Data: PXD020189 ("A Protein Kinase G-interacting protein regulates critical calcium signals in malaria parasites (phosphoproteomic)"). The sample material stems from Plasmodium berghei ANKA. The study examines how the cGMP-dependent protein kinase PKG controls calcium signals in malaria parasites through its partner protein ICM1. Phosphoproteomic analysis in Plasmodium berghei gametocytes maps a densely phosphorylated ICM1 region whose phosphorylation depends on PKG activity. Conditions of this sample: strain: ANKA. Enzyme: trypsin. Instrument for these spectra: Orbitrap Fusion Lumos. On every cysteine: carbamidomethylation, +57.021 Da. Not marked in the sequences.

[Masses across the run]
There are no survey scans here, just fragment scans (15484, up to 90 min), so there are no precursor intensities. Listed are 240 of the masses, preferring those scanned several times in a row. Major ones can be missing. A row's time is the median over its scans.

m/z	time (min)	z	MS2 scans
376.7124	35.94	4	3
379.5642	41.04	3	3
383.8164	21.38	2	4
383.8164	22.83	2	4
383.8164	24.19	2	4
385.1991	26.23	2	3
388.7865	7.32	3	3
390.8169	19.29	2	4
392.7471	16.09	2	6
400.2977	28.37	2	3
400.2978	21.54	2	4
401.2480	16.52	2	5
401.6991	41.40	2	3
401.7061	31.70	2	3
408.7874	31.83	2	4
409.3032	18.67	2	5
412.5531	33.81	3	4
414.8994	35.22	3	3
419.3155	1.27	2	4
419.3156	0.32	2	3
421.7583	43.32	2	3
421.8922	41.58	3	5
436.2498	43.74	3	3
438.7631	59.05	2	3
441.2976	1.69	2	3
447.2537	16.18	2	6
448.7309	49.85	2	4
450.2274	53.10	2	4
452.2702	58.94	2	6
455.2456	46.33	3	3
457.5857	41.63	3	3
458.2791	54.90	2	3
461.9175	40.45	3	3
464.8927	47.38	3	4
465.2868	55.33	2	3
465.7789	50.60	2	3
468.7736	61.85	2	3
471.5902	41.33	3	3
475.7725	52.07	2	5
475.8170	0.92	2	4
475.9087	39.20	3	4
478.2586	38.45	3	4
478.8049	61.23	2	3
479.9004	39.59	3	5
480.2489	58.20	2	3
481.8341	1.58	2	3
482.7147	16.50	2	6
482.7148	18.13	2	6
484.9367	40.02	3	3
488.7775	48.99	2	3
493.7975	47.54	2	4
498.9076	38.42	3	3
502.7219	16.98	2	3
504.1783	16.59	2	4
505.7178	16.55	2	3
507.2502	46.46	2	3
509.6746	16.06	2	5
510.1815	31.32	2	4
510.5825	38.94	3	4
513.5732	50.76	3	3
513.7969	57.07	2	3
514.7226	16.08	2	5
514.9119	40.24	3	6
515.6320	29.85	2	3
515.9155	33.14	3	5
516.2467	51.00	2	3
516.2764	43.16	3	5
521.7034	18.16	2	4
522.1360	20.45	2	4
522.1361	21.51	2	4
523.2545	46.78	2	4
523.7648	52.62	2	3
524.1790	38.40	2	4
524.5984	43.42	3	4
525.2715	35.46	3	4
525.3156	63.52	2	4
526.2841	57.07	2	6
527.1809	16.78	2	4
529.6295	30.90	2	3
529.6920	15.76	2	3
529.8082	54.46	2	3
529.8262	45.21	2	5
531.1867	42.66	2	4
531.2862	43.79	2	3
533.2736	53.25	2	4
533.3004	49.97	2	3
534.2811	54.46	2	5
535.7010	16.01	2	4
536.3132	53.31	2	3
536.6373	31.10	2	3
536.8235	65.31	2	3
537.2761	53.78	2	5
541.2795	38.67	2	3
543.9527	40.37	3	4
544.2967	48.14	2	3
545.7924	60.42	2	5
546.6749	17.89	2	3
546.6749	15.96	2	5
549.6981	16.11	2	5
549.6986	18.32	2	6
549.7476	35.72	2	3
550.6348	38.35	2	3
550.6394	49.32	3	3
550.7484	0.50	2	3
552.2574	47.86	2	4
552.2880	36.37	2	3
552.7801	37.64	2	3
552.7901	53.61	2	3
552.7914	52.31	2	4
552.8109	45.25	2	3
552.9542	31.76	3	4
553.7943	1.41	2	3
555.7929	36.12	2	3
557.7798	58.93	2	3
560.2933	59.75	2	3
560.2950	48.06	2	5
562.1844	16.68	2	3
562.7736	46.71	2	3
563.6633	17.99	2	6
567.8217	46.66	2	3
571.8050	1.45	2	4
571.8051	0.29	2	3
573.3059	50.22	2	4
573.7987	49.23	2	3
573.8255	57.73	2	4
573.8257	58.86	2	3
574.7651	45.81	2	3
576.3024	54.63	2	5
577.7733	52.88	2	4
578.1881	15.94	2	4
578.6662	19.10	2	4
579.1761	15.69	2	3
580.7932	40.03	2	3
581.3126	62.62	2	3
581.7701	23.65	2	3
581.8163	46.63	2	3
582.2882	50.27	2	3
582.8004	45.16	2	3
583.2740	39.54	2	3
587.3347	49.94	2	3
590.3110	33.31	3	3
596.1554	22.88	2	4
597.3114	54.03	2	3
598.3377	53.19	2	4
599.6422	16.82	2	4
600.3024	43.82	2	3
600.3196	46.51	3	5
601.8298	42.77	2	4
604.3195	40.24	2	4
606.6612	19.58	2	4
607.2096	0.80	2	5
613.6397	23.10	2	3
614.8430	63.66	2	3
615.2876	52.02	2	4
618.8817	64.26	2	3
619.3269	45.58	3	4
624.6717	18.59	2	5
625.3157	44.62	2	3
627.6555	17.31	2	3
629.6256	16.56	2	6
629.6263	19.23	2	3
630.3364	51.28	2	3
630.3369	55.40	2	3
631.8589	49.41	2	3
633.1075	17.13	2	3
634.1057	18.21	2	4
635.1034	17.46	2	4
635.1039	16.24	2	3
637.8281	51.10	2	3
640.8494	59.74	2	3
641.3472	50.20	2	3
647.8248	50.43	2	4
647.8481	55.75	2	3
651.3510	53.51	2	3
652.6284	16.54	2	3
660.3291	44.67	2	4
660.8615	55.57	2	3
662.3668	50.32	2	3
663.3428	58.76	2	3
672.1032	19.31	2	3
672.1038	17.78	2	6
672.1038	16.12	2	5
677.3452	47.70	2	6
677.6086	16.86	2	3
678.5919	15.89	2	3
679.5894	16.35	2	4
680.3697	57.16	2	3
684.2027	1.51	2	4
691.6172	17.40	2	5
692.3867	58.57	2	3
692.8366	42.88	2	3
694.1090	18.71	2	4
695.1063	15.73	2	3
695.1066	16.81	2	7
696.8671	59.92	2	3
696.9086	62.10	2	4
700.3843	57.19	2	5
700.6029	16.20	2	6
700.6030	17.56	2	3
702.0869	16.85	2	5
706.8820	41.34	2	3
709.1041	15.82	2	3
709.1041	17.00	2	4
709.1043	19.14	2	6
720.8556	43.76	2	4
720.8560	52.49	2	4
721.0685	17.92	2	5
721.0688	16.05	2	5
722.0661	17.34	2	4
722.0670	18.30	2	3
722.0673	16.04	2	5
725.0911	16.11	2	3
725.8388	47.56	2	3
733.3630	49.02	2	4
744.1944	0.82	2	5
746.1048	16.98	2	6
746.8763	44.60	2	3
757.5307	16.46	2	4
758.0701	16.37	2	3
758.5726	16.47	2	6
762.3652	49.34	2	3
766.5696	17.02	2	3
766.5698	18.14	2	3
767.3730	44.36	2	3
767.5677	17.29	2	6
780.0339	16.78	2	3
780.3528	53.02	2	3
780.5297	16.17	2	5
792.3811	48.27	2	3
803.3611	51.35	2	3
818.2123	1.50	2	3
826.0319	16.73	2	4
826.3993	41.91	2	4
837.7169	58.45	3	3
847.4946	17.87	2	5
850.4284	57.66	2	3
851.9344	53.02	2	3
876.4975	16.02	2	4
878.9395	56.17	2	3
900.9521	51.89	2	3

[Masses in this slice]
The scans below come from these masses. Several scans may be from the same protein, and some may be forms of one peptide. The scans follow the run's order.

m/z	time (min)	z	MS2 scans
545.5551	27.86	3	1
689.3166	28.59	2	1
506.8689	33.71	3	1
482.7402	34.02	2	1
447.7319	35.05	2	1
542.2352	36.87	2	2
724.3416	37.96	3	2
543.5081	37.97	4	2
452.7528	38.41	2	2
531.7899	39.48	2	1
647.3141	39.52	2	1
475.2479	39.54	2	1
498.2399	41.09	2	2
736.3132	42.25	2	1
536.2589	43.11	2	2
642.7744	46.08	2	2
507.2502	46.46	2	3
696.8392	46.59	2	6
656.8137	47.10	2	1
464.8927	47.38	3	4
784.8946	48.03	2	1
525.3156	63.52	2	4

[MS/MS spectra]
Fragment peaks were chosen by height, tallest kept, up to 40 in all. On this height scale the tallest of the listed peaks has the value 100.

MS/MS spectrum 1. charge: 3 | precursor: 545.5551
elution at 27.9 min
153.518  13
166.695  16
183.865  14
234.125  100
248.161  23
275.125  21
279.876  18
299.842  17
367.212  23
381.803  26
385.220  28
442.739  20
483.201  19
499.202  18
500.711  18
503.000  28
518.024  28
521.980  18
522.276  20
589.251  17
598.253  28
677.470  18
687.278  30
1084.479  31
Identified fragments:
y2	248.16
y3	385.22
y4	522.28
y8	1084.48
y10++	687.28
y3-H2O	367.21
y9-H2O++	598.25
a2	234.13
HH internal	275.13
Rank 1: NFCEECCLHHTK (confidence 0.90)
From: LCCL domain-containing protein (PBANKA_1300700, A0A509API0)

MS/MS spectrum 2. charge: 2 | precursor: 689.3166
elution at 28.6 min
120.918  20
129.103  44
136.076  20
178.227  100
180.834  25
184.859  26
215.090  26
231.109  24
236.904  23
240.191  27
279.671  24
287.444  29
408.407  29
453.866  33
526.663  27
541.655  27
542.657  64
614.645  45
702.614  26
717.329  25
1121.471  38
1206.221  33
Identified fragments:
y8	1121.47
y1-H2O	129.10
Y immonium	136.08
Rank 1: KQNYNCPYYK (confidence 0.60)
From: LCCL domain-containing protein (PBANKA_1300700, A0A509API0), if the peptide is right

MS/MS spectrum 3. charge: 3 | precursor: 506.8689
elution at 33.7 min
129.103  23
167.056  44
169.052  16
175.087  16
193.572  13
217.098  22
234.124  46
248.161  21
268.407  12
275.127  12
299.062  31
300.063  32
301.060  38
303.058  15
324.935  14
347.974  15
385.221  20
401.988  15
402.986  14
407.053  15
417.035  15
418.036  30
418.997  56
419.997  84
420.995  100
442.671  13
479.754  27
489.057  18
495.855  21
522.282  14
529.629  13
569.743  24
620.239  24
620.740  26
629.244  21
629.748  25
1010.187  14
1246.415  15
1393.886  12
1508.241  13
Identified fragments: no ion series assigned
Rank 1: unassigned

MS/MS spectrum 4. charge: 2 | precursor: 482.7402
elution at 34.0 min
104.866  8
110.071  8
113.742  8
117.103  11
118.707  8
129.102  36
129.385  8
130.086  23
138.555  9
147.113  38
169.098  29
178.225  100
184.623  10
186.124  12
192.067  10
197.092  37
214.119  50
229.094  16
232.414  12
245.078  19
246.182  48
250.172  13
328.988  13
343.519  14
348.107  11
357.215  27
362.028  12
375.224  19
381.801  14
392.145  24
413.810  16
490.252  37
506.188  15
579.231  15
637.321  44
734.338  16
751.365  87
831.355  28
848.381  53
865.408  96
Identified fragments:
y1	147.11
y2	246.18
y3	375.22
y4	490.25
y5	637.32
y6	751.37
y7	865.41
b2	214.12
y1-H2O	129.10
y1-NH3	130.09
y3-H2O	357.22
y6-NH3	734.34
y7-NH3	848.38
b2-NH3	197.09
a2	186.12
NN internal	229.09
DE internal	245.08
FDE internal	392.15
NFDE internal	506.19
Rank 1: VNNFDEVK (confidence 0.99)
From: LCCL domain-containing protein (PBANKA_1300700, A0A509API0)

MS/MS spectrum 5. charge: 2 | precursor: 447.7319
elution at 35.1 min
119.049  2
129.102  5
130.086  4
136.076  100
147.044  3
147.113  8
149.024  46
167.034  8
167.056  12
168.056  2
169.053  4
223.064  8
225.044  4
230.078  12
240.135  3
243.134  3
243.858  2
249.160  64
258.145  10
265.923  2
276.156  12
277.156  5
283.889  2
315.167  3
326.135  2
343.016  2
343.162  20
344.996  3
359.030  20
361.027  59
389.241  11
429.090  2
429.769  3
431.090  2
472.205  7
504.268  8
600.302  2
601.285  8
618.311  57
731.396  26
Identified fragments:
y1	147.11
y2	276.16
y3	389.24
y4	504.27
y5	618.31
y6	731.40
b2	277.16
y1-H2O	129.10
y1-NH3	130.09
y2-H2O	258.15
y5-H2O	600.30
y5-NH3	601.29
a2	249.16
ND internal	230.08
LE internal	243.13
IND internal	343.16
NDLE internal	472.21
Y immonium	136.08
Rank 1: YINDLEK (confidence 0.99)
From: LCCL domain-containing protein (PBANKA_1300700, A0A509API0)

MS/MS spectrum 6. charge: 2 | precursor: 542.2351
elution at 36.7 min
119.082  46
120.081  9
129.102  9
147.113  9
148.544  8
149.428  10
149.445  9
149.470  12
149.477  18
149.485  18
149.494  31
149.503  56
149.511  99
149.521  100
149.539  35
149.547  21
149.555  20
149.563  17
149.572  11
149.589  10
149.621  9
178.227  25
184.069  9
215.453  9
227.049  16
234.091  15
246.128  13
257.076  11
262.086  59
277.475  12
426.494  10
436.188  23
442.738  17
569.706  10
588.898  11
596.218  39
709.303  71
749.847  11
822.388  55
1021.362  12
Identified fragments:
y1	147.11
y3	436.19
y4	596.22
y5	709.30
y6	822.39
b2	262.09
y1-H2O	129.10
a2	234.09
Rank 1: TCILCCEK (confidence 0.99)
From: LCCL domain-containing protein (PBANKA_1300700, A0A509API0)

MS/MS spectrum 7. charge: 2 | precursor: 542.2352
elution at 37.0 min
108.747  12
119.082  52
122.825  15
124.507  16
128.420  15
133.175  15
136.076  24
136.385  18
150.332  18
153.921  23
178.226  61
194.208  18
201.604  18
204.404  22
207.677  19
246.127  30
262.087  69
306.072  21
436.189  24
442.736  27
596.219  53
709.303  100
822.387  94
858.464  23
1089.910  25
Same precursor as scan 6 and at about the same time. Shared peaks include scan 6's b2, y3, y4, y5 and y6.
Identified fragments:
y3	436.19
y4	596.22
y5	709.30
y6	822.39
b2	262.09
Rank 1: TCILCCEK (confidence 0.99)
From: LCCL domain-containing protein (PBANKA_1300700, A0A509API0)

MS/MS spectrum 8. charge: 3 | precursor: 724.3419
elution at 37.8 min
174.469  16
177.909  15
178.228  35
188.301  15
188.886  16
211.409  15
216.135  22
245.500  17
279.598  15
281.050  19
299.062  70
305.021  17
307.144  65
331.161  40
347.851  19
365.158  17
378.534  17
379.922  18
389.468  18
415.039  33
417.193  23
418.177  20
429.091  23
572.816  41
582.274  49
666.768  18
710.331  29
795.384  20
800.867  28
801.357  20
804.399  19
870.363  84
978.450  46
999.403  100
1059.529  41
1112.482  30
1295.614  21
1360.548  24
Identified fragments:
y2	307.14
y4	582.27
y5	710.33
y6	870.36
y7	999.40
y8	1112.48
y15++	978.45
b2	216.14
b3	331.16
b9	1059.53
b13++	795.38
y3-H2O	417.19
y3-NH3	418.18
Rank 1: SKDIQKEETIECQFQCK (confidence 0.99)
From: LCCL domain-containing protein (PBANKA_1300700, A0A509API0)

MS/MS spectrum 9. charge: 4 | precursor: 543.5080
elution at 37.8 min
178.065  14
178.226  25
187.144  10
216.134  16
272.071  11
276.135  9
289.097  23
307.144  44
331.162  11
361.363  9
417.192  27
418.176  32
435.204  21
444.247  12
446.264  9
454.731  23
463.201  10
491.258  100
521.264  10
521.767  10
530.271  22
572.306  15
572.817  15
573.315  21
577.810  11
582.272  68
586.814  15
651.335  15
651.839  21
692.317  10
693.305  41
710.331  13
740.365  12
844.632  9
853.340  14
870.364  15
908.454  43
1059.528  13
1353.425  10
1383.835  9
Same neutral mass as scan 8, at another charge and at about the same time. Recurring here: that scan's b2, b3, b9, y2, y4, y5 and y6.
Identified fragments:
y2	307.14
y3	435.20
y4	582.27
y5	710.33
y6	870.36
b2	216.13
b3	331.16
b4	444.25
b5	572.31
b9	1059.53
b9++	530.27
b10++	586.81
b11++	651.34
y3-H2O	417.19
y3-NH3	418.18
y5-NH3	693.31
y6-NH3	853.34
b9-H2O++	521.26
b10-H2O++	577.81
QF internal	276.14
CQ internal	289.10
b9-H2O++ isotope	521.77
b11++ isotope	651.84
Rank 1: SKDIQKEETIECQFQCK (confidence 0.99)
From: LCCL domain-containing protein (PBANKA_1300700, A0A509API0)

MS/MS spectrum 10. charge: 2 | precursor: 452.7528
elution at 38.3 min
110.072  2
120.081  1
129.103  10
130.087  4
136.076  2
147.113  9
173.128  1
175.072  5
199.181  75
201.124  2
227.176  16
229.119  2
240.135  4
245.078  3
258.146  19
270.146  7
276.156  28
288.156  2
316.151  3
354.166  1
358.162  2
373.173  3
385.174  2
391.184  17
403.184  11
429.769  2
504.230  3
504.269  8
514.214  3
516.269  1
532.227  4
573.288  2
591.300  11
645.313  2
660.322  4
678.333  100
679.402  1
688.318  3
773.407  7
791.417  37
Identified fragments:
y1	147.11
y2	276.16
y3	391.18
y4	504.27
y5	591.30
y6	678.33
y7	791.42
b2	227.18
y1-H2O	129.10
y1-NH3	130.09
y2-H2O	258.15
y3-H2O	373.17
y5-H2O	573.29
y6-H2O	660.32
y7-H2O	773.41
a2	199.18
LS-CO internal	173.13
SS internal	175.07
LS internal	201.12
LD internal	229.12
DE internal	245.08
LSS-H2O internal	270.15
LSS internal	288.16
SLD internal	316.15
LDE internal	358.16
SSLD internal	403.18
Rank 1: ILSSLDEK (confidence 0.99)
From: LCCL domain-containing protein (PBANKA_1300700, A0A509API0)

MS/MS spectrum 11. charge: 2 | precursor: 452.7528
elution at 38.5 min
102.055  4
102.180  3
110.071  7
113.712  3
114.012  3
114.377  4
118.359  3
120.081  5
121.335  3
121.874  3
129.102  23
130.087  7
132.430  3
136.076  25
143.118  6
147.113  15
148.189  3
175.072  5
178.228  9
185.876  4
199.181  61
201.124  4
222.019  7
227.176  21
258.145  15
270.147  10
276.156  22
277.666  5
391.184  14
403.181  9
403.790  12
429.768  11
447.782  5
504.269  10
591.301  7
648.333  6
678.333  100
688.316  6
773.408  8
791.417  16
Same precursor as scan 10 and at about the same time. The peaks in common include that scan's b2, y1, y2, y3, y4, y5, y6 and y7.
Identified fragments:
y1	147.11
y2	276.16
y3	391.18
y4	504.27
y5	591.30
y6	678.33
y7	791.42
b2	227.18
y1-H2O	129.10
y1-NH3	130.09
y2-H2O	258.15
y7-H2O	773.41
a2	199.18
SS internal	175.07
LS internal	201.12
SSLD internal	403.18
E immonium	102.06
Rank 1: ILSSLDEK (confidence 0.99)
From: LCCL domain-containing protein (PBANKA_1300700, A0A509API0)

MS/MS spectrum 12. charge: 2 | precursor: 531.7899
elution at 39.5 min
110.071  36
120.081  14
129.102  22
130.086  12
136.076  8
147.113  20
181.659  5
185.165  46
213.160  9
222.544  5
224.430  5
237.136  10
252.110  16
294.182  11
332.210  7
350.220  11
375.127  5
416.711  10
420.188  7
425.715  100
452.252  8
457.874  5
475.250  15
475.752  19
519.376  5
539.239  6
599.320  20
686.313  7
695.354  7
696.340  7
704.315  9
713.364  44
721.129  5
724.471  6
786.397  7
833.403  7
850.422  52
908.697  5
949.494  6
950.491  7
Identified fragments:
y1	147.11
y2	294.18
y4	452.25
y5	599.32
y6	713.36
y7	850.42
y7++	425.72
y8	949.49
y8++	475.25
b2	213.16
b3	350.22
y1-H2O	129.10
y1-NH3	130.09
y6-H2O	695.35
y6-NH3	696.34
y7-NH3	833.40
y7-H2O++	416.71
b3-H2O	332.21
a2	185.17
VH internal	237.14
HN internal	252.11
NFGT internal	420.19
H immonium	110.07
F immonium	120.08
Rank 1: IVHNFGTFK (confidence 0.99)
From: LCCL domain-containing protein (PBANKA_1300700, A0A509API0)

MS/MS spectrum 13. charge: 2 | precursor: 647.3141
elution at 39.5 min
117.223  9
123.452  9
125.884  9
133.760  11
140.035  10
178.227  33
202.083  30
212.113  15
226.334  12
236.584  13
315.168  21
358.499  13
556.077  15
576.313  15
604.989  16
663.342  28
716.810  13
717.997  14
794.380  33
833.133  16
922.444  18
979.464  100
Identified fragments:
y5	576.31
y6	663.34
y7	794.38
y8	922.44
y9	979.46
b2	202.08
b3	315.17
Rank 1: NSIGQMSSISNR (confidence 0.99)
From: LCCL domain-containing protein (PBANKA_1300700, A0A509API0)

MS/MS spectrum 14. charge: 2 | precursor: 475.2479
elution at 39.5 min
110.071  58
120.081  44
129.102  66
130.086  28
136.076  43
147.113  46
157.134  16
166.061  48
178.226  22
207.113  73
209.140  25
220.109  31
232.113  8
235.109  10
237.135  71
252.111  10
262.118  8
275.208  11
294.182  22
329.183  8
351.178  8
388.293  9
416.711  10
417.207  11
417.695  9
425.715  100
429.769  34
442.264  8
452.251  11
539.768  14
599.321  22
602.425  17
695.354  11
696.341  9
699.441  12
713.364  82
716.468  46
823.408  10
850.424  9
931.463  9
Relative to scan 12, the neutral mass is about 113.08 Da lighter. Recurring here: that scan's y1, y2, y4, y5, y6, y7 and y7++. Moved by the same mass: scan 12's b3 to 237.14 (b2 here).
Identified fragments:
y1	147.11
y2	294.18
y4	452.25
y5	599.32
y6	713.36
y7	850.42
y7++	425.72
b2	237.14
b3	351.18
y1-H2O	129.10
y1-NH3	130.09
y6-H2O	695.35
y6-NH3	696.34
y7-H2O++	416.71
a2	209.14
HN internal	252.11
NF internal	262.12
H immonium	110.07
F immonium	120.08
Rank 1: VHNFGTFK (confidence 0.99)
From: LCCL domain-containing protein (PBANKA_1300700, A0A509API0)

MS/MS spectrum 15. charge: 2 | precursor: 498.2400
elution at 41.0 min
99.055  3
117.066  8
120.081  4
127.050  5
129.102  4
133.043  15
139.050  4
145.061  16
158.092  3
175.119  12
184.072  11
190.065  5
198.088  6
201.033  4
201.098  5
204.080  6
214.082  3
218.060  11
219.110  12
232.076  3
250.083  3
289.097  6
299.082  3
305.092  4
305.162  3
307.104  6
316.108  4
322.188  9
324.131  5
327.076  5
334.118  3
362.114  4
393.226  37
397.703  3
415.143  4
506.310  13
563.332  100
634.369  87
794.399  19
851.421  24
Identified fragments:
y1	175.12
y2	322.19
y3	393.23
y4	506.31
y5	563.33
y6	634.37
y7	794.40
y7++	397.70
y8	851.42
b2	145.06
b4	362.11
y1-NH3	158.09
y2-NH3	305.16
b2-H2O	127.05
b3-H2O	184.07
b5-H2O	415.14
a2	117.07
a4	334.12
GC-CO internal	190.07
CA-CO internal	204.08
GC internal	218.06
CA internal	232.08
GCA internal	289.10
SGC internal	305.09
F immonium	120.08
C(cam) immonium	133.04
Rank 1: GSGCAGIAFR (confidence 0.99)
From: LCCL domain-containing protein (PBANKA_1300700, A0A509API0)

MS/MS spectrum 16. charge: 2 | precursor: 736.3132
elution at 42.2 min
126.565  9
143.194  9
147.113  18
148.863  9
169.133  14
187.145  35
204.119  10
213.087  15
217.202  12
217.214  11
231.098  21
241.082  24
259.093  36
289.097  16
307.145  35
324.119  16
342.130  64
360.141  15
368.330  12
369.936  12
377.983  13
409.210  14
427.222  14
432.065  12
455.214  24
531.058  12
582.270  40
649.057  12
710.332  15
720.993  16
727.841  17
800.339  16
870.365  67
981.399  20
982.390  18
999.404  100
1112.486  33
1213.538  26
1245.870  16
Relative to scan 9, the neutral mass is about 699.39 Da lighter. Recurring here: that scan's y2, y4, y5 and y6. Shifted by that mass: scan 9's b9 to 360.14 (b3 here).
Identified fragments:
y1	147.11
y2	307.15
y4	582.27
y5	710.33
y6	870.37
y7	999.40
y8	1112.49
y9	1213.54
b2	259.09
b3	360.14
y7-H2O	981.40
b2-H2O	241.08
b3-H2O	342.13
b4-H2O	455.21
a2	231.10
CQ internal	289.10
Rank 1: EETIECQFQCK (confidence 0.99)
From: LCCL domain-containing protein (PBANKA_1300700, A0A509API0)

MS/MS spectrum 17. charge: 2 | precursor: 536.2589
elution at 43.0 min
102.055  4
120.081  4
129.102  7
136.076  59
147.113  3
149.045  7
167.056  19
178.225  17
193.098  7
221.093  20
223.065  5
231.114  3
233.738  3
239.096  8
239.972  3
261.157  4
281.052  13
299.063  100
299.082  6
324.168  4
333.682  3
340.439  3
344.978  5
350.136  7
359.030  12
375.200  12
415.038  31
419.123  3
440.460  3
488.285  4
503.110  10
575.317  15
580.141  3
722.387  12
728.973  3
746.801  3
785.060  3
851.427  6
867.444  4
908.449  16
Identified fragments:
y1	147.11
y2	261.16
y3	375.20
y4	488.29
y5	575.32
y6	722.39
y7	851.43
y8	908.45
b2	221.09
b3	350.14
y1-H2O	129.10
a2	193.10
E immonium	102.06
F immonium	120.08
Y immonium	136.08
Rank 1: YGEFSINNK (confidence 0.99)
From: LCCL domain-containing protein (PBANKA_1300700, A0A509API0)

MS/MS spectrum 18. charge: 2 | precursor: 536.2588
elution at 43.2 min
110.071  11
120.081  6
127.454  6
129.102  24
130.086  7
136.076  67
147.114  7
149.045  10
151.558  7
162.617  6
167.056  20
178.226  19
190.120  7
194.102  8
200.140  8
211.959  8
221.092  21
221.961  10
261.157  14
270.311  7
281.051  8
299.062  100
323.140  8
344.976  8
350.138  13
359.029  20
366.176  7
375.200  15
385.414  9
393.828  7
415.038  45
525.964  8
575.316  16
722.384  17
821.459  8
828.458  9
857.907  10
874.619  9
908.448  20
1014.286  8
The same precursor as scan 17 and at about the same time. The peaks in common include that scan's b2, b3, y1, y2, y3, y5, y6 and y8.
Identified fragments:
y1	147.11
y2	261.16
y3	375.20
y5	575.32
y6	722.38
y8	908.45
b2	221.09
b3	350.14
y1-H2O	129.10
y1-NH3	130.09
F immonium	120.08
Y immonium	136.08
Rank 1: YGEFSINNK (confidence 0.99)
From: LCCL domain-containing protein (PBANKA_1300700, A0A509API0)

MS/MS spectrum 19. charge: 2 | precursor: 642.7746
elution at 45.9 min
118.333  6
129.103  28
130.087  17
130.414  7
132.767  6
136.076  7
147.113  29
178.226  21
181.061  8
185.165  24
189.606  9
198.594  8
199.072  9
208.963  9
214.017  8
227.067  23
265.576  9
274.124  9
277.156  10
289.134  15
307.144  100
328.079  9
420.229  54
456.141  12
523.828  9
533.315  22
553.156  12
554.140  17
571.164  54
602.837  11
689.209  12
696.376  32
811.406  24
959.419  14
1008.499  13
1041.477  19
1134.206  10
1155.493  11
Identified fragments:
y1	147.11
y2	307.14
y3	420.23
y4	533.32
y5	696.38
y6	811.41
y9	1155.49
y1-H2O	129.10
y1-NH3	130.09
y2-H2O	289.13
b2-H2O	227.07
b4-H2O	456.14
b5-H2O	571.16
LC internal	274.12
YL internal	277.16
Y immonium	136.08
Rank 1: EDDNDYLLCK (confidence 0.99)
From: LCCL domain-containing protein (PBANKA_1300700, A0A509API0)

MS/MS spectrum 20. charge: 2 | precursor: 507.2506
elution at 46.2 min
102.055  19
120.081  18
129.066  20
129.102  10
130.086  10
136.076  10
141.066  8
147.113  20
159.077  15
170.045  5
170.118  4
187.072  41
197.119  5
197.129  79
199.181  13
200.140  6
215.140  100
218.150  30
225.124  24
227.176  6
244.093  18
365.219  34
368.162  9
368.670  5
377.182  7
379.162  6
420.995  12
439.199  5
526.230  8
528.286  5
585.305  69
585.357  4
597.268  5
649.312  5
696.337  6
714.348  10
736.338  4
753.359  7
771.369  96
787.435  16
Identified fragments:
y1	147.11
y2	218.15
y3	365.22
y4	528.29
y5	585.31
y6	714.35
y7	771.37
y1-H2O	129.10
y1-NH3	130.09
y2-H2O	200.14
y6-H2O	696.34
y7-H2O	753.36
y7-H2O++	377.18
b2-H2O	225.12
a1	102.06
a2	215.14
GE-CO internal	159.08
GE internal	187.07
GEG internal	244.09
GYF internal	368.16
GYFA internal	439.20
F immonium	120.08
Y immonium	136.08
Rank 1: EIGEGYFAK (confidence 0.99)
From: LCCL domain-containing protein (PBANKA_1300700, A0A509API0)

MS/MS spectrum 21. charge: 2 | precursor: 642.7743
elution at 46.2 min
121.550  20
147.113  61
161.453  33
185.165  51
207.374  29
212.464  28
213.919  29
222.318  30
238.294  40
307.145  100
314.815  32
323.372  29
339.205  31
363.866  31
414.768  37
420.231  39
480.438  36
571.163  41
The same precursor as scan 19 and at about the same time. Shared peaks include that scan's y1, y2 and y3.
Identified fragments:
y1	147.11
y2	307.15
y3	420.23
b5-H2O	571.16
Rank 1: EDDNDYLLCK (confidence 0.90)
From: LCCL domain-containing protein (PBANKA_1300700, A0A509API0)

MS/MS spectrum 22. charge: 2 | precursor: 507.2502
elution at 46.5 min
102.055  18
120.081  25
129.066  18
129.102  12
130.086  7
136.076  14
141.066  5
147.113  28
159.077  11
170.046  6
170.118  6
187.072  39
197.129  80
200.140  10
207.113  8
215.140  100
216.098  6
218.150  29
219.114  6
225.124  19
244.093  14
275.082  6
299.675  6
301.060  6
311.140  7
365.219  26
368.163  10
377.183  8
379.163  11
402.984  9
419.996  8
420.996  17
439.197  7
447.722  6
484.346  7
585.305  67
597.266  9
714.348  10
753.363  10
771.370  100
The same precursor as scan 20 and at about the same time. Recurring here: that scan's y1, y2, y3, y5, y6 and y7.
Identified fragments:
y1	147.11
y2	218.15
y3	365.22
y5	585.31
y6	714.35
y7	771.37
y1-H2O	129.10
y1-NH3	130.09
y2-H2O	200.14
y7-H2O	753.36
y7-H2O++	377.18
b2-H2O	225.12
a1	102.06
a2	215.14
GE-CO internal	159.08
GE internal	187.07
FA internal	219.11
GEG internal	244.09
YF internal	311.14
GYF internal	368.16
GYFA internal	439.20
F immonium	120.08
Y immonium	136.08
Rank 1: EIGEGYFAK (confidence 0.99)
From: LCCL domain-containing protein (PBANKA_1300700, A0A509API0)

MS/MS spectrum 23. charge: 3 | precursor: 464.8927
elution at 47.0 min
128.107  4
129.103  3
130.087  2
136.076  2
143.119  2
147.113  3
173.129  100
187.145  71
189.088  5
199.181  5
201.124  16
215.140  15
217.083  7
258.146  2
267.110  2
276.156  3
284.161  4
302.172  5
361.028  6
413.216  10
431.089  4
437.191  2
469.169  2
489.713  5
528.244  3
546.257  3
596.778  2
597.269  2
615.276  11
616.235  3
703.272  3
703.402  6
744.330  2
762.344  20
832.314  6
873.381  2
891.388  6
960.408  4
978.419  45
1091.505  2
Identified fragments:
y1	147.11
y2	276.16
y3	413.22
y4	528.24
y5	615.28
y6	762.34
y7	891.39
y8	978.42
y8++	489.71
y9	1091.51
y9++	546.26
y10++	596.78
b2	201.12
b3	302.17
y1-H2O	129.10
y1-NH3	130.09
y2-H2O	258.15
y5-H2O	597.27
y6-H2O	744.33
y7-H2O	873.38
y7-H2O++	437.19
y8-H2O	960.41
b3-H2O	284.16
a2	173.13
IT-CO internal	187.15
SE-CO internal	189.09
IT internal	215.14
SE internal	217.08
HE internal	267.11
SDHE internal	469.17
Rank 1: SITLSEFSDHEK (confidence 0.99)
From: LCCL domain-containing protein (PBANKA_1300700, A0A509API0)

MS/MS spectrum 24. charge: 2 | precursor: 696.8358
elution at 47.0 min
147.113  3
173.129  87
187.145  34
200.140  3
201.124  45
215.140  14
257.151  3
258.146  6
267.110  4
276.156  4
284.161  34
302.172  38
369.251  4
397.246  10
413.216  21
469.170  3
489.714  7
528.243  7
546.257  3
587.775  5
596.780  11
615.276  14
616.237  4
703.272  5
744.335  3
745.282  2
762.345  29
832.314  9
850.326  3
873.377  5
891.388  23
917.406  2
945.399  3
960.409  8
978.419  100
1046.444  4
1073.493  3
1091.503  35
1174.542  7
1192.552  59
Same neutral mass as scan 23, in a different charge state and at about the same time. The peaks in common include scan 23's y5, y6, y7, y8, y8++, y9, y9++ and y10++.
Identified fragments:
y1	147.11
y2	276.16
y3	413.22
y4	528.24
y5	615.28
y6	762.35
y7	891.39
y8	978.42
y8++	489.71
y9	1091.50
y9++	546.26
y10	1192.55
y10++	596.78
b2	201.12
b3	302.17
y2-H2O	258.15
y6-H2O	744.34
y7-H2O	873.38
y8-H2O	960.41
y9-H2O	1073.49
y10-H2O	1174.54
y10-H2O++	587.78
b3-H2O	284.16
b4-H2O	397.25
a2	173.13
IT-CO internal	187.15
IT internal	215.14
HE internal	267.11
SDHE internal	469.17
Rank 1: SITLSEFSDHEK (confidence 0.99)
From: LCCL domain-containing protein (PBANKA_1300700, A0A509API0)

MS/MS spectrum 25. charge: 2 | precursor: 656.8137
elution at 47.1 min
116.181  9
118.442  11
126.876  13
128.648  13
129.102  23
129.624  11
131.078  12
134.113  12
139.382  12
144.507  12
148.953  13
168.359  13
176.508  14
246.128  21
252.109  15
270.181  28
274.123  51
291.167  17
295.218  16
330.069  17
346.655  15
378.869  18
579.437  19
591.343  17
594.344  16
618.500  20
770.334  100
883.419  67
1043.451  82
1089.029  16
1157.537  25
Identified fragments:
y3	291.17
y7	770.33
y8	883.42
y9	1043.45
b3	270.18
a2	129.10
IC-CO internal	246.13
IC internal	274.12
Rank 1: GVICIDSYNSGK (confidence 0.90)
From: Uncharacterized protein (PBANKA_1453000, A0A509AST3)

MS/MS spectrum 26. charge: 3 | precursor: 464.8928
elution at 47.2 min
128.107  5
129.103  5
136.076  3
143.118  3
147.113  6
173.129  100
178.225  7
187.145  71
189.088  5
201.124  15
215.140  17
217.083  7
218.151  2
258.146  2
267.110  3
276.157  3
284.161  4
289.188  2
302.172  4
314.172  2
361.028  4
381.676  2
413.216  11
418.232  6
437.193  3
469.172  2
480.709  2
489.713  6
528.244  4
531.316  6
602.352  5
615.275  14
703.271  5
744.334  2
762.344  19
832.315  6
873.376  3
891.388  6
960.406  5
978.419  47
The same precursor as scan 23 and at about the same time. Shared peaks include scan 23's y2, y3, y4, y5, y6, y7, y8 and y8++.
Identified fragments:
y1	147.11
y2	276.16
y3	413.22
y4	528.24
y5	615.28
y6	762.34
y6++	381.68
y7	891.39
y8	978.42
y8++	489.71
b2	201.12
b3	302.17
y1-H2O	129.10
y2-H2O	258.15
y6-H2O	744.33
y7-H2O	873.38
y7-H2O++	437.19
y8-H2O	960.41
y8-H2O++	480.71
b3-H2O	284.16
a2	173.13
IT-CO internal	187.15
SE-CO internal	189.09
IT internal	215.14
SE internal	217.08
HE internal	267.11
SDHE internal	469.17
Rank 1: SITLSEFSDHEK (confidence 0.99)
From: LCCL domain-containing protein (PBANKA_1300700, A0A509API0)

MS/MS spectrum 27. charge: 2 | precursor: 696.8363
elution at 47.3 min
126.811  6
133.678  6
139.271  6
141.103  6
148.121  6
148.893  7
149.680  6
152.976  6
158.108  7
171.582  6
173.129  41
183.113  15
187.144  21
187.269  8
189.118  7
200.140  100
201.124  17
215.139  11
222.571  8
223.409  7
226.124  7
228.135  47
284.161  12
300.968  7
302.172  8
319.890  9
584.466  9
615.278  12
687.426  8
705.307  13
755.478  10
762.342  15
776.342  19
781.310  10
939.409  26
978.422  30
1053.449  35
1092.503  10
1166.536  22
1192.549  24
Same precursor as scan 24 and at about the same time. Recurring here: that scan's b2, b3, y5, y6, y8 and y10.
Identified fragments:
y5	615.28
y6	762.34
y8	978.42
y10	1192.55
b2	201.12
b3	302.17
b2-H2O	183.11
b3-H2O	284.16
a2	173.13
Rank 1: SITLSEFSDHEK (confidence 0.90)
From: LCCL domain-containing protein (PBANKA_1300700, A0A509API0)

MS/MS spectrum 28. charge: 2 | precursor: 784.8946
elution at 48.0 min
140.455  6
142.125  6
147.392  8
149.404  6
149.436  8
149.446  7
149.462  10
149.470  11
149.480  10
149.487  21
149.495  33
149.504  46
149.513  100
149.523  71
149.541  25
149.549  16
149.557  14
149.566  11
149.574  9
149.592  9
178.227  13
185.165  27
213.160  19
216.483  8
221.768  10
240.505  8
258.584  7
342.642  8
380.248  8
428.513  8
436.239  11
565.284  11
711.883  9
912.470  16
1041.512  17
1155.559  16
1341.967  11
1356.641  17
Identified fragments:
y4	436.24
y5	565.28
y8	912.47
y9	1041.51
y10	1155.56
y12	1356.64
b2	213.16
a2	185.17
Rank 1: VLNSNESFIESTTK (confidence 0.90)
From: LCCL domain-containing protein (PBANKA_1300700, A0A509API0)

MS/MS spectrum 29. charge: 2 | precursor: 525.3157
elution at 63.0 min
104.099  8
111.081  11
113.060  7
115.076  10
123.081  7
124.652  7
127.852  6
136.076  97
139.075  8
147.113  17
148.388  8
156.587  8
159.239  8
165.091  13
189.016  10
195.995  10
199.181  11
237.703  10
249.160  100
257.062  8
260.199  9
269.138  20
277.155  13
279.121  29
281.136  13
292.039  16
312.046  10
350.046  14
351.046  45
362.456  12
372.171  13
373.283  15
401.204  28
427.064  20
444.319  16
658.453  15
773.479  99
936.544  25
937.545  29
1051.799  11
Identified fragments:
y1	147.11
y2	260.20
y3	373.28
y4	444.32
y6	658.45
y7	773.48
y8	936.54
b2	277.16
a2	249.16
DTIA internal	401.20
Y immonium	136.08
y8 isotope	937.55
Rank 1: LYDTIALLK (confidence 0.99)
From: LCCL domain-containing protein (PBANKA_1300700, A0A509API0)

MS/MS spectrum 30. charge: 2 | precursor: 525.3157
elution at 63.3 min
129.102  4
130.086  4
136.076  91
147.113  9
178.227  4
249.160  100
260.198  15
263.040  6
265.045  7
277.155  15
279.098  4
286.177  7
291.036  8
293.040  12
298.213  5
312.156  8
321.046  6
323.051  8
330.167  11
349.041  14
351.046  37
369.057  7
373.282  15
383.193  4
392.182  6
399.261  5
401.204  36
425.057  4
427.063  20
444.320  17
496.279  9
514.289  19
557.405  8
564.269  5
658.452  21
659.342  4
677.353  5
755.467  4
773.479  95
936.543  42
The same precursor as scan 29 and at about the same time. Shared peaks include that scan's b2, y1, y2, y3, y4, y6, y7 and y8.
Identified fragments:
y1	147.11
y2	260.20
y3	373.28
y4	444.32
y5	557.41
y6	658.45
y7	773.48
y8	936.54
b2	277.16
b3	392.18
b6	677.35
y1-H2O	129.10
y1-NH3	130.09
y7-H2O	755.47
b6-H2O	659.34
a2	249.16
YD internal	279.10
TIA internal	286.18
IAL internal	298.21
DTI-H2O internal	312.16
DTI internal	330.17
TIAL internal	399.26
DTIA internal	401.20
Y immonium	136.08
Rank 1: LYDTIALLK (confidence 0.99)
From: LCCL domain-containing protein (PBANKA_1300700, A0A509API0)

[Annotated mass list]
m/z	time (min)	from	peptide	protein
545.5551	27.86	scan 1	NFCEECCLHHTK	LCCL domain-containing protein (A0A509API0)
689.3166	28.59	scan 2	KQNYNCPYYK (uncertain)	LCCL domain-containing protein (A0A509API0), if the peptide is right
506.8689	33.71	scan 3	unknown	-
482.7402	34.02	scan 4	VNNFDEVK	LCCL domain-containing protein (A0A509API0)
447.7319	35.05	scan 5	YINDLEK	LCCL domain-containing protein (A0A509API0)
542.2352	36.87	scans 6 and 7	TCILCCEK	LCCL domain-containing protein (A0A509API0)
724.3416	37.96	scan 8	SKDIQKEETIECQFQCK	LCCL domain-containing protein (A0A509API0)
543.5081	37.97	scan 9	SKDIQKEETIECQFQCK	LCCL domain-containing protein (A0A509API0)
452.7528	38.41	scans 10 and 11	ILSSLDEK	LCCL domain-containing protein (A0A509API0)
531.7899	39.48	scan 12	IVHNFGTFK	LCCL domain-containing protein (A0A509API0)
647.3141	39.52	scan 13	NSIGQMSSISNR	LCCL domain-containing protein (A0A509API0)
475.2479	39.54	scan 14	VHNFGTFK	LCCL domain-containing protein (A0A509API0)
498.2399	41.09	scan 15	GSGCAGIAFR	LCCL domain-containing protein (A0A509API0)
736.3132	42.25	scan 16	EETIECQFQCK	LCCL domain-containing protein (A0A509API0)
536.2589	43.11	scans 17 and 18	YGEFSINNK	LCCL domain-containing protein (A0A509API0)
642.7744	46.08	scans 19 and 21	EDDNDYLLCK	LCCL domain-containing protein (A0A509API0)
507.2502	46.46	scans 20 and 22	EIGEGYFAK	LCCL domain-containing protein (A0A509API0)
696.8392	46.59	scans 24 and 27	SITLSEFSDHEK	LCCL domain-containing protein (A0A509API0)
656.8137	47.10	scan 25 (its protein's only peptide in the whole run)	GVICIDSYNSGK	Uncharacterized protein (A0A509AST3) (rests on one peptide)
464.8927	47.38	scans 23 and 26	SITLSEFSDHEK	LCCL domain-containing protein (A0A509API0)
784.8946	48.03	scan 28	VLNSNESFIESTTK	LCCL domain-containing protein (A0A509API0)
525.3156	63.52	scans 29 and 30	LYDTIALLK	LCCL domain-containing protein (A0A509API0)

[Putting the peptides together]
- Scans 1, 4, 5, 6, 7, 8, 9, 10, 11, 12, 13, 14, 15, 16, 17, 18, 19, 20, 21, 22, 23, 24, 26, 27, 28, 29 and 30: 17 peptides of LCCL domain-containing protein (PBANKA_1300700, A0A509API0). These scans cover residues 1000-1006, 1020-1028, 1067-1087, 1106-1115, 1151-1159, 1186-1193, 1268-1277, 1295-1303, 1366-1377, 1432-1439, 1449-1462, 1499-1510, 1568-1575 and 1592-1608 of its 1615 residues. Scan 2 may belong here too.